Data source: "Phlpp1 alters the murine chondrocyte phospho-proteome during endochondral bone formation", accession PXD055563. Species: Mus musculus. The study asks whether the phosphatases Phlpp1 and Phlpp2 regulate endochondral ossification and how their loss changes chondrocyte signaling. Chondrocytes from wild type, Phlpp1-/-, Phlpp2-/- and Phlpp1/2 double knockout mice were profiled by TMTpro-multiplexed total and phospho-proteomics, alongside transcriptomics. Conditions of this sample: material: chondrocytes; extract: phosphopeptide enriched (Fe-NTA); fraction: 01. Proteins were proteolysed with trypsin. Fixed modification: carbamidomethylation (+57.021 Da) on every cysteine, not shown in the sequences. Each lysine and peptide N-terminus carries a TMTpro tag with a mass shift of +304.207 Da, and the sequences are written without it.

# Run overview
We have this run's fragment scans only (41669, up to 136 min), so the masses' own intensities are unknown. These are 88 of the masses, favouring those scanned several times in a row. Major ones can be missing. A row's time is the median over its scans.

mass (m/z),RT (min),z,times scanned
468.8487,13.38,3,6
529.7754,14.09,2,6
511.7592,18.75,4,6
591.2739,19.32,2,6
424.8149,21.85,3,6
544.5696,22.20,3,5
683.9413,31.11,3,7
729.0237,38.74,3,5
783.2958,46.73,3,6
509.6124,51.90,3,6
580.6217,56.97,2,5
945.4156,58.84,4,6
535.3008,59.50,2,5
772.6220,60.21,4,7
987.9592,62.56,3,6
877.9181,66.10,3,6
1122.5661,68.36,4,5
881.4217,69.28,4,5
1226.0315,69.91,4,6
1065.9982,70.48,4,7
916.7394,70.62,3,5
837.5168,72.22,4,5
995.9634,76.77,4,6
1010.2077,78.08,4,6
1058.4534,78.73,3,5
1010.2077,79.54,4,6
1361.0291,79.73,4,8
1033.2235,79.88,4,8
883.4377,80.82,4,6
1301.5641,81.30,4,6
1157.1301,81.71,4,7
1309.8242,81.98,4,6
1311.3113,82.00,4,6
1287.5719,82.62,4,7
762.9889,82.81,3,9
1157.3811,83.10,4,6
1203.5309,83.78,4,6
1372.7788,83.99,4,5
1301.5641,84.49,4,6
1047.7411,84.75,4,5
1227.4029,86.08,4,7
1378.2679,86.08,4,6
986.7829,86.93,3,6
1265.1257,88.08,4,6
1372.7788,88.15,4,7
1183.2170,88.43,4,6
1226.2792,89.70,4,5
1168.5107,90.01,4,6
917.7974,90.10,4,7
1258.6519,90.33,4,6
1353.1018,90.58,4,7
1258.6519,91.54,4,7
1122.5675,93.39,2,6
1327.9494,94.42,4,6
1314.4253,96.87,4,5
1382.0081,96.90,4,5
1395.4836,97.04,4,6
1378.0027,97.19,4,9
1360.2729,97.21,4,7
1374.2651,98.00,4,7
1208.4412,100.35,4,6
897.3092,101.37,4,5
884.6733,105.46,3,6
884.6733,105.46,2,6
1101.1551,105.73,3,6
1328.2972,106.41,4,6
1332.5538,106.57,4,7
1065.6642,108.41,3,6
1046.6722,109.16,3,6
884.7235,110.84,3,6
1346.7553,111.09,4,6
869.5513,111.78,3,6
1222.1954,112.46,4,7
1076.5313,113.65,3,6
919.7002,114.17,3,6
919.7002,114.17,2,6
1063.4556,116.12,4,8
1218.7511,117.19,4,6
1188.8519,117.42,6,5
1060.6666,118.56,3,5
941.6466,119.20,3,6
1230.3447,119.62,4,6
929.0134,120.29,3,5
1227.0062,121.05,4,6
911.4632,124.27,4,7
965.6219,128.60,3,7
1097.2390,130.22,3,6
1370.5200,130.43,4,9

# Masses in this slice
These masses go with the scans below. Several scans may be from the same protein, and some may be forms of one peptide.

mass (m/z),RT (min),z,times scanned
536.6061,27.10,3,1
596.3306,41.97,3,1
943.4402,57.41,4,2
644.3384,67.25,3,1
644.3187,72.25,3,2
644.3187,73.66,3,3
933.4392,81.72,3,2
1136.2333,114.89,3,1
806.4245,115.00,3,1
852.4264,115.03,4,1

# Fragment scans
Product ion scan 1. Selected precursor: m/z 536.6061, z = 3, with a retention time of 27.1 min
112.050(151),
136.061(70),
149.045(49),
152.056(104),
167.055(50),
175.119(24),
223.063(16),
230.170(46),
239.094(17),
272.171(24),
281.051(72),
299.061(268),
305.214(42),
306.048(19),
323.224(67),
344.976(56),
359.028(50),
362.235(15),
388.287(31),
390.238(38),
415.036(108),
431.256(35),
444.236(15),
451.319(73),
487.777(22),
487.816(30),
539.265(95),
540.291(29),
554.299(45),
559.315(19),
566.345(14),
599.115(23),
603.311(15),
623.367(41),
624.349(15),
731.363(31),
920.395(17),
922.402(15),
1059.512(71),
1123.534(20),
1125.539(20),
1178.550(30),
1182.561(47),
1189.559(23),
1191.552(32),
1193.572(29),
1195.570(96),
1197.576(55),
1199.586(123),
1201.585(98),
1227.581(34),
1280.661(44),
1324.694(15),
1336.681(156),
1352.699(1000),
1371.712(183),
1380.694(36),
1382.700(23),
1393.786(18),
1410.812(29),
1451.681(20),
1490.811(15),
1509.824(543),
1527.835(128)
Match: GS[Phospho]QGDRGDK
Probability: 0.90
Source protein: Collagen, type IX, alpha 3 (Col9a3, A2ACT7)
Explained peaks: 305.21 whole tag, 362.24 b1, 390.24 y4++, 431.26 b2-H3PO4, 444.24 b6-H3PO4++, 451.32 y1, 540.29 y7++, 559.32 b3-H3PO4, 566.35 y2, 623.37 y3, 731.36 b5-H3PO4, 1059.51 b8-H3PO4

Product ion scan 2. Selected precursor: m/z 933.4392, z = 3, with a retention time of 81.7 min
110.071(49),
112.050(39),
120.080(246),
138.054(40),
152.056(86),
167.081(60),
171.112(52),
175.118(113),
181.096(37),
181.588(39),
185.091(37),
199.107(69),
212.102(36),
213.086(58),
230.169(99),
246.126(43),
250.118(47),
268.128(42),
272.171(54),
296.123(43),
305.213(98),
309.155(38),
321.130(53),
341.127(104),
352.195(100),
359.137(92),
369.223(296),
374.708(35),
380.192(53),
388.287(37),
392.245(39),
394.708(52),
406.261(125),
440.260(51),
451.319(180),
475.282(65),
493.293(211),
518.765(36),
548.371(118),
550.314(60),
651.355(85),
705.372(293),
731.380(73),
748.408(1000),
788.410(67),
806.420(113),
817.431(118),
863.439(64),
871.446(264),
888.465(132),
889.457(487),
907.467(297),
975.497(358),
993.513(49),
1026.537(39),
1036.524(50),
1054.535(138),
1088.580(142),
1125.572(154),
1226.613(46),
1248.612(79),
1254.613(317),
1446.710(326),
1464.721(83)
Match: TSPDTTFAEPTCLSAS[Phospho]PPNAPPR
Probability: 0.99
Source protein: Rho GTPase-activating protein 10 (Arhgap10, Q6Y5D8)
Explained peaks: 120.08 Imm-F, 167.08 int SP-H2O, 171.11 int PT-CO, 175.12 y1, 181.10 int PT-H2O, 185.09 int SP, 199.11 int PT, 212.10 int PN, 213.09 int PD, 272.17 y2, 305.21 whole tag, 309.16 int PPN, 341.13 int PTC-H2O, 352.20 y3-NH3, 359.14 int PTC, 369.22 y3, 374.71 y7++, 380.19 int PPNA, 406.26 b1, 440.26 y4, 475.28 b2-H2O, 493.29 b2, 651.36 y6, 705.37 b4, 731.38 y7-NH3, 748.41 y7, 788.41 b5-H2O, 806.42 b5, 817.43 y8-H3PO4, 888.47 y9-H3PO4, 889.46 b6-H2O, 907.47 b6, 975.50 y10-H3PO4, 1026.54 a7, 1036.52 b7-H2O, 1054.54 b7, 1088.58 y11-H3PO4, 1125.57 b8, 1226.61 a9, 1248.61 y12-H3PO4, 1254.61 b9, 1446.71 y14-H3PO4

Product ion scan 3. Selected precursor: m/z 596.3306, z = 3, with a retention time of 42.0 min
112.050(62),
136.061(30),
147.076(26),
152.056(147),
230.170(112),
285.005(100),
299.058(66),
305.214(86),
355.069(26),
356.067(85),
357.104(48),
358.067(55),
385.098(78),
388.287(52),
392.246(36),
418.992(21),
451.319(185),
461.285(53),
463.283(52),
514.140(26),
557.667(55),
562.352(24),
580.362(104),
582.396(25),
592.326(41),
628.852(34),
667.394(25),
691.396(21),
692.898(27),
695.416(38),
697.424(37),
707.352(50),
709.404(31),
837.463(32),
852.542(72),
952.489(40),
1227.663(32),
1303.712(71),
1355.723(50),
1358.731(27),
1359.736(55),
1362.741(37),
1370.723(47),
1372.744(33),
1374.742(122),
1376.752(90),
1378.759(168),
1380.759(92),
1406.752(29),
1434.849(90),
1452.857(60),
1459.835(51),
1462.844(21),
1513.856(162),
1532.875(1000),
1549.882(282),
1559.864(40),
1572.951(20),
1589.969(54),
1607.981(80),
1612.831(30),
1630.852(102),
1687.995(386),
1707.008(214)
Match: KDS[Phospho]TSEK
Probability: 0.85
Source protein: Syntaxin-18 (Stx18, Q8VDS8)
Explained peaks: 305.21 whole tag, 451.32 y1, 461.29 b3-H3PO4++, 562.35 y2-H2O, 580.36 y2, 667.39 y3, 837.46 y5-H3PO4, 852.54 b2, 952.49 y6-H3PO4

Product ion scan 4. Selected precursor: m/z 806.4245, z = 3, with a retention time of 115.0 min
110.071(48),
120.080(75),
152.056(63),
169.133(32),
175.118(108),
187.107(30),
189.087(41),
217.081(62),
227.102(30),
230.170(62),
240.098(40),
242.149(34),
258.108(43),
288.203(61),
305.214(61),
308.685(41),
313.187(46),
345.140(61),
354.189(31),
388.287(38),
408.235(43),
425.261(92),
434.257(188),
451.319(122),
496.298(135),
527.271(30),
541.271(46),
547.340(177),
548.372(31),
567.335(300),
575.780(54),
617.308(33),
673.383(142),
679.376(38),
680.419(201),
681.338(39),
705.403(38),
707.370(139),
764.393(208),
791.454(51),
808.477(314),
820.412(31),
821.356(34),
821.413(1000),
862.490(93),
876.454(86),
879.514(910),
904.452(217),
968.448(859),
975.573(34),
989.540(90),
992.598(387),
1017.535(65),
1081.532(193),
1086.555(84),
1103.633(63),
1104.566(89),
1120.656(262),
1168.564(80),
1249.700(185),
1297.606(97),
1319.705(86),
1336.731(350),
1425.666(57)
Match: ELCGGM[Oxidation]ISEQIAQLAAHLR
Probability: 0.99
Source protein: Collagen, type IX, alpha 3 (Col9a3, A2ACT7)
Explained peaks: 110.07 Imm-H, 175.12 y1, 189.09 int SE-CO, 217.08 int SE, 240.10 int EQ-H2O, 242.15 int QI, 258.11 int EQ, 288.20 y2, 305.21 whole tag, 313.19 int QIA, 345.14 int SEQ, 408.24 y3-NH3, 425.26 y3, 434.26 b1, 496.30 y4, 547.34 b2, 567.34 y5, 679.38 a3, 680.42 y6, 707.37 b3, 764.39 b4, 791.45 y7-NH3, 808.48 y7, 821.41 b5, 862.49 y8-NH3, 879.51 y8, 904.45 b6-CH4SO, 968.45 b6, 975.57 y9-NH3, 992.60 y9, 1017.54 b7-CH4SO, 1081.53 b7, 1103.63 y10-NH3, 1104.57 b8-CH4SO, 1120.66 y10, 1168.56 b8, 1249.70 y11, 1297.61 b9, 1319.71 y12-NH3, 1336.73 y12, 1425.67 b10

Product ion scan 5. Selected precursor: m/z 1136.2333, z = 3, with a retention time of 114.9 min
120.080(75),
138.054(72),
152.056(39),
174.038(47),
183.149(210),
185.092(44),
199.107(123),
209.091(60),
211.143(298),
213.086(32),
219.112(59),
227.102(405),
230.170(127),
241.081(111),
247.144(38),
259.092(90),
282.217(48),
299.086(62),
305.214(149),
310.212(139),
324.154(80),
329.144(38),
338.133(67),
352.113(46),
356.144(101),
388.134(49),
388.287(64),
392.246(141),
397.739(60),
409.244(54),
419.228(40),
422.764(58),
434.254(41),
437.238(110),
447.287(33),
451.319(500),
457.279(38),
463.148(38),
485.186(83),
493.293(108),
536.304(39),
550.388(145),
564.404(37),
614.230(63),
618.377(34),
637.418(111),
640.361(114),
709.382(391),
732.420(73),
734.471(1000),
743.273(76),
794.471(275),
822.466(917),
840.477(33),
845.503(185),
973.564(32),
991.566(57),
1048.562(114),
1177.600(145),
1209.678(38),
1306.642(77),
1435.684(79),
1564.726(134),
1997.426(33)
Match: STFS[Phospho]LPEEEEEPEPLVFAEQPSVK
Probability: 0.99
Source protein: E3 ubiquitin-protein ligase TRAF7 (Traf7, Q922B6)
Explained peaks: 120.08 Imm-F, 183.15 int LP-CO, 185.09 int PS, 199.11 int PE-CO, 209.09 int PE-H2O, 211.14 int LP, 219.11 int FA, 227.10 int PE, 241.08 int EE-H2O, 247.14 int VF, 259.09 int EE, 305.21 whole tag, 310.21 y3-H2O++, 324.15 int PEP, 329.14 int AEQ, 338.13 int PEE-H2O, 356.14 int PEE, 388.13 int EEE, 392.25 b1, 422.76 y5-H2O++, 437.24 int PEPL, 451.32 y1, 457.28 int PLVF, 485.19 int PEEE, 493.29 b2, 536.30 int PEPLV, 550.39 y2, 614.23 int PEEEE, 637.42 y3, 640.36 b3, 709.38 b4-H3PO4, 734.47 y4, 743.27 int PEEEEE, 822.47 b5-H3PO4, 845.50 y5-NH3, 973.56 y6-H2O, 991.57 y6, 1048.56 b7-H3PO4, 1177.60 b8-H3PO4, 1209.68 y8, 1306.64 b9-H3PO4, 1435.68 b10-H3PO4, 1564.73 b11-H3PO4

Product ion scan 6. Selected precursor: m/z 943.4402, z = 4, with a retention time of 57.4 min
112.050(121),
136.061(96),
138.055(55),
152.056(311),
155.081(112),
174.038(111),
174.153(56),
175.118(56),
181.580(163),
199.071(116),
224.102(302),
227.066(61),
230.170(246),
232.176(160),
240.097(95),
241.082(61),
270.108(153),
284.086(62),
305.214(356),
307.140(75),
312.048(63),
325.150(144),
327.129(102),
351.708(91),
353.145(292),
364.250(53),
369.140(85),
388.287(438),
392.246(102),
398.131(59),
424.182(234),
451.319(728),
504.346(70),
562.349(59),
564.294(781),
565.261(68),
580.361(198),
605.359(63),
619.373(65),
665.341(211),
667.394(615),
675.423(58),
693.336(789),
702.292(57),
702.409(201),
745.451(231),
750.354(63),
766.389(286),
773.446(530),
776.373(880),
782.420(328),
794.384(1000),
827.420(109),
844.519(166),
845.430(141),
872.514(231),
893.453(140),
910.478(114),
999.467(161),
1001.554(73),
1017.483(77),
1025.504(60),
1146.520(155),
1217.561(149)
Match: SGDETPGS[Phospho]EAPGDKAVEEQGDDQDSEK picked at isotope +1
Probability: 0.95
Source protein: Heterogeneous nuclear ribonucleoprotein U-like protein 2 (Hnrnpul2, Q00PI9)
Explained peaks: 155.08 int PG, 270.11 int PGD, 305.21 whole tag, 364.25 a1, 392.25 b1, 451.32 y1, 504.35 int KA, 562.35 y2-H2O, 564.29 b3, 580.36 y2, 605.36 int GDK, 619.37 int DKA, 665.34 a4, 667.39 y3, 693.34 b4, 702.41 int PGDK, 766.39 a5, 773.45 int PGDKA, 776.37 b5-H2O, 782.42 y4, 794.38 b5, 872.51 int PGDKAV, 893.45 y5-NH3, 910.48 y5, 1017.48 b8-H3PO4, 1025.50 y6, 1146.52 b9-H3PO4, 1217.56 b10-H3PO4

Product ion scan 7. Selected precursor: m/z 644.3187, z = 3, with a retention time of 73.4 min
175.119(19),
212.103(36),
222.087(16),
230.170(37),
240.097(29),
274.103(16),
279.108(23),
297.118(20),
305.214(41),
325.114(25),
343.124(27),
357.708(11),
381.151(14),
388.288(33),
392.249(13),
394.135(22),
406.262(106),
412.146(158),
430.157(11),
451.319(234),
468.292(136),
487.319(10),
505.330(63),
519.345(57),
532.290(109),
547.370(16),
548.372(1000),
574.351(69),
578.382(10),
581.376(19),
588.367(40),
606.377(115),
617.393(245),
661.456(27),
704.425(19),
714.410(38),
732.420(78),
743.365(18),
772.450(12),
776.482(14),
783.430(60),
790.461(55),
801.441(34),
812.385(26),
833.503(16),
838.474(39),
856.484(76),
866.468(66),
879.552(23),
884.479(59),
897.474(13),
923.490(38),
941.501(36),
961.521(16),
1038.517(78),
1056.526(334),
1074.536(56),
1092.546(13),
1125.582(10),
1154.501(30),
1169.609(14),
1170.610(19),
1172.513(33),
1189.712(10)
Match: TVS[Phospho]ASS[Phospho]TGDLPK
Probability: 0.60
Other candidates: TVS[Phospho]ASST[Phospho]GDLPK [0.30]; TVS[Phospho]AS[Phospho]STGDLPK [0.05]
Source protein: SRSF protein kinase 2 (Srpk2, O54781)
Explained peaks for the first candidate: 274.10 int TGD, 305.21 whole tag, 406.26 b1, 451.32 y1, 487.32 b2-H2O, 505.33 b2, 548.37 y2, 574.35 b3-H3PO4, 661.46 y3, 732.42 b5-H3PO4, 743.37 b4, 776.48 y4, 812.39 b5-H2O, 833.50 y5, 1172.51 b9-H3PO4

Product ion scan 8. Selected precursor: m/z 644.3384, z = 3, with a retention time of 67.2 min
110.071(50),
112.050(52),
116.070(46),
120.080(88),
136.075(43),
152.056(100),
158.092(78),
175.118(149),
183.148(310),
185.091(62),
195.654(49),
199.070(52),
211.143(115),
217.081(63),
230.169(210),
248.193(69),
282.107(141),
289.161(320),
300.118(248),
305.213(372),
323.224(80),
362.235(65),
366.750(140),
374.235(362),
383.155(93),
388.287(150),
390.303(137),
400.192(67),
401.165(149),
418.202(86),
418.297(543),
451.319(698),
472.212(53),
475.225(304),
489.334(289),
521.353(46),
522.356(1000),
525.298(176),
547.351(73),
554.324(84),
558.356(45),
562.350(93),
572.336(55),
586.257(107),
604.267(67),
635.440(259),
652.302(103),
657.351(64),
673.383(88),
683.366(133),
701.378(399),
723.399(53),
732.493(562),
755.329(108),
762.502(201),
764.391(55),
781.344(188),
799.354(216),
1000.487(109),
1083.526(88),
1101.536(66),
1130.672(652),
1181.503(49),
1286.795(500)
Match: S[Phospho]PTEPSDTPIAK
Probability: 0.99
Source protein: Transforming acidic coiled-coil-containing protein 2 (Tacc2, Q9JJG0)
Explained peaks: 282.11 int PSD-H2O, 300.12 int PSD, 305.21 whole tag, 366.75 y4++, 401.17 int PSDT, 451.32 y1, 472.21 b1, 522.36 y2, 572.34 b3-H3PO4, 635.44 y3, 652.30 b3-H2O, 701.38 b4-H3PO4, 732.49 y4, 781.34 b4-H2O, 799.35 b4, 1000.49 b7-H3PO4, 1101.54 b8-H3PO4, 1181.50 b8-H2O

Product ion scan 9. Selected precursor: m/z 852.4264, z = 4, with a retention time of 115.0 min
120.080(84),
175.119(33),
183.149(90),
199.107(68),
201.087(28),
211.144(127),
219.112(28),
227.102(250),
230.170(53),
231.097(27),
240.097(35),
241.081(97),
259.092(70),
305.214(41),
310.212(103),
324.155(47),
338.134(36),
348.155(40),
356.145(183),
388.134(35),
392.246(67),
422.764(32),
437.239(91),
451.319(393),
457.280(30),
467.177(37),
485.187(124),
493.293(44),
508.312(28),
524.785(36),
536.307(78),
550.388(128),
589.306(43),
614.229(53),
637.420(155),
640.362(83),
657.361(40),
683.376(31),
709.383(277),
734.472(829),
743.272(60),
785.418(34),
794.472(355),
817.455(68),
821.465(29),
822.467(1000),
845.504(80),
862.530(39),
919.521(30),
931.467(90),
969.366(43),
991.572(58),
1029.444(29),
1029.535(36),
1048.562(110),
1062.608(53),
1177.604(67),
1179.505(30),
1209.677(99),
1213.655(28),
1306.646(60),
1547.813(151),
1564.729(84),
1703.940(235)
The same neutral mass as scan 5, at another charge and at about the same time. Shared peaks include that scan's b2, b3, y1, y2, y3, y4, y6 and y8.
Match: STFS[Phospho]LPEEEEEPEPLVFAEQPSVK
Probability: 0.99
Source protein: E3 ubiquitin-protein ligase TRAF7 (Traf7, Q922B6)
Explained peaks: 120.08 Imm-F, 183.15 int LP-CO, 199.11 int PE-CO, 201.09 int AE, 211.14 int LP, 219.11 int FA, 227.10 int PE, 231.10 int EE-CO, 241.08 int EE-H2O, 259.09 int EE, 305.21 whole tag, 310.21 y3-H2O++, 324.16 int PEP, 338.13 int PEE-H2O, 348.16 int FAE, 356.15 int PEE, 388.13 int EEE, 392.25 b1, 422.76 y5-H2O++, 437.24 int PEPL, 451.32 y1, 457.28 int PLVF, 485.19 int PEEE, 493.29 b2, 536.31 int PEPLV, 550.39 y2, 614.23 int PEEEE, 637.42 y3, 640.36 b3, 657.36 int PLVFAE, 683.38 int PEPLVF, 709.38 b4-H3PO4, 734.47 y4, 743.27 int PEEEEE, 822.47 b5-H3PO4, 845.50 y5-NH3, 862.53 y5, 919.52 b6-H3PO4, 991.57 y6, 1048.56 b7-H3PO4, 1062.61 y7, 1177.60 b8-H3PO4, 1209.68 y8, 1306.65 b9-H3PO4, 1564.73 b11-H3PO4

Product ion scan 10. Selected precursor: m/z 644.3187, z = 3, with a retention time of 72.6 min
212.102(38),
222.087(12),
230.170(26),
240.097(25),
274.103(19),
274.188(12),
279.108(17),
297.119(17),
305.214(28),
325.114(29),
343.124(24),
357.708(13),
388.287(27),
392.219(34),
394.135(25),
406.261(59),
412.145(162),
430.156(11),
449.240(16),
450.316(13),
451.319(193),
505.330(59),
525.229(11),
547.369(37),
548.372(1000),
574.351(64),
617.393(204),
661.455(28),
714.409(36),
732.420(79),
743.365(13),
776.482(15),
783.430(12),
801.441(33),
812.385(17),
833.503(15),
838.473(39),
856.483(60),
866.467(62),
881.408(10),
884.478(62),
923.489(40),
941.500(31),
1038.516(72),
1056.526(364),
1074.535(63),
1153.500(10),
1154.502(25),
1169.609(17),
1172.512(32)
Match: TVS[Phospho]ASS[Phospho]TGDLPK
Probability: 0.60
Other candidates: TVS[Phospho]ASST[Phospho]GDLPK [0.30]; TVS[Phospho]AS[Phospho]STGDLPK [0.05]
Source protein: SRSF protein kinase 2 (Srpk2, O54781)
Explained peaks for the first candidate: 274.10 int TGD, 305.21 whole tag, 406.26 b1, 451.32 y1, 505.33 b2, 548.37 y2, 574.35 b3-H3PO4, 661.46 y3, 732.42 b5-H3PO4, 743.37 b4, 776.48 y4, 812.39 b5-H2O, 833.50 y5, 1172.51 b9-H3PO4

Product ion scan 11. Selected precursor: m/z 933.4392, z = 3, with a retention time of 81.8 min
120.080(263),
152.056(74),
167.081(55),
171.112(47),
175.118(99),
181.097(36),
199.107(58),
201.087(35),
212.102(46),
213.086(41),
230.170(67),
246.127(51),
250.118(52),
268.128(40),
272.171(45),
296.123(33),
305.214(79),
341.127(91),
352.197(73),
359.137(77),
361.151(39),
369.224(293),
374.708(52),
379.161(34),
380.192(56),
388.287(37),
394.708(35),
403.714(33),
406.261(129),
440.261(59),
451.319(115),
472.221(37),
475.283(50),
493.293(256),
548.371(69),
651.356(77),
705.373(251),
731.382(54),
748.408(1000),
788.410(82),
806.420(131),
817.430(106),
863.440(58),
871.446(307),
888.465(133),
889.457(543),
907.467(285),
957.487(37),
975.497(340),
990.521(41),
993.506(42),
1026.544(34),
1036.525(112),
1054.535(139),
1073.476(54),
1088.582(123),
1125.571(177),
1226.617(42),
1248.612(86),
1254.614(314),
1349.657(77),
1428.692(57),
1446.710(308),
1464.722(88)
The same precursor as scan 2 and at about the same time. The peaks in common include that scan's b9, y1, y2, y3, y4, y6, y7 and y7++.
Match: TSPDTTFAEPTCLSAS[Phospho]PPNAPPR
Probability: 0.99
Source protein: Rho GTPase-activating protein 10 (Arhgap10, Q6Y5D8)
Explained peaks: 120.08 Imm-F, 171.11 int PT-CO, 175.12 y1, 181.10 int PT-H2O, 199.11 int PT, 201.09 int AE, 212.10 int PN, 213.09 int PD, 272.17 y2, 305.21 whole tag, 341.13 int PTC-H2O, 352.20 y3-NH3, 359.14 int PTC, 361.15 int CLS, 369.22 y3, 374.71 y7++, 380.19 int PPNA, 406.26 b1, 440.26 y4, 472.22 int PTCL, 475.28 b2-H2O, 493.29 b2, 651.36 y6, 705.37 b4, 731.38 y7-NH3, 748.41 y7, 788.41 b5-H2O, 806.42 b5, 817.43 y8-H3PO4, 888.47 y9-H3PO4, 889.46 b6-H2O, 907.47 b6, 975.50 y10-H3PO4, 1026.54 a7, 1036.53 b7-H2O, 1054.54 b7, 1073.48 y10, 1088.58 y11-H3PO4, 1125.57 b8, 1226.62 a9, 1248.61 y12-H3PO4, 1254.61 b9, 1349.66 y13-H3PO4, 1446.71 y14-H3PO4

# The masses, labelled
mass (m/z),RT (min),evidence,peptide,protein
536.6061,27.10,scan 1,GS[Phospho]QGDRGDK,Col9a3
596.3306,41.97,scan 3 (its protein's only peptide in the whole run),KDS[Phospho]TSEK,Stx18 (rests on one peptide)
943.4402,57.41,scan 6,SGDETPGS[Phospho]EAPGDKAVEEQGDDQDSEK picked at isotope +1,Hnrnpul2
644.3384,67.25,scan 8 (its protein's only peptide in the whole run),S[Phospho]PTEPSDTPIAK,Tacc2 (rests on one peptide)
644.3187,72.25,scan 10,TVS[Phospho]ASS[Phospho]TGDLPK (site uncertain),Srpk2
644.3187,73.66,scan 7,TVS[Phospho]ASS[Phospho]TGDLPK (site uncertain),Srpk2
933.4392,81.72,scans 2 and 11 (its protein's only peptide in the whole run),TSPDTTFAEPTCLSAS[Phospho]PPNAPPR,Arhgap10 (rests on one peptide)
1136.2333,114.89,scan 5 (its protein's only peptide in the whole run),STFS[Phospho]LPEEEEEPEPLVFAEQPSVK,Traf7 (rests on one peptide)
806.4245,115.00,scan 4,ELCGGM[Oxidation]ISEQIAQLAAHLR,Col9a3
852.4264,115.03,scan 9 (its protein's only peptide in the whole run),STFS[Phospho]LPEEEEEPEPLVFAEQPSVK,Traf7 (rests on one peptide)

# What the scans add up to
- Scans 1 and 4: 2 peptides of Collagen, type IX, alpha 3 (Col9a3, A2ACT7). These scans cover residues 523-541 and 592-600 of its 680 residues.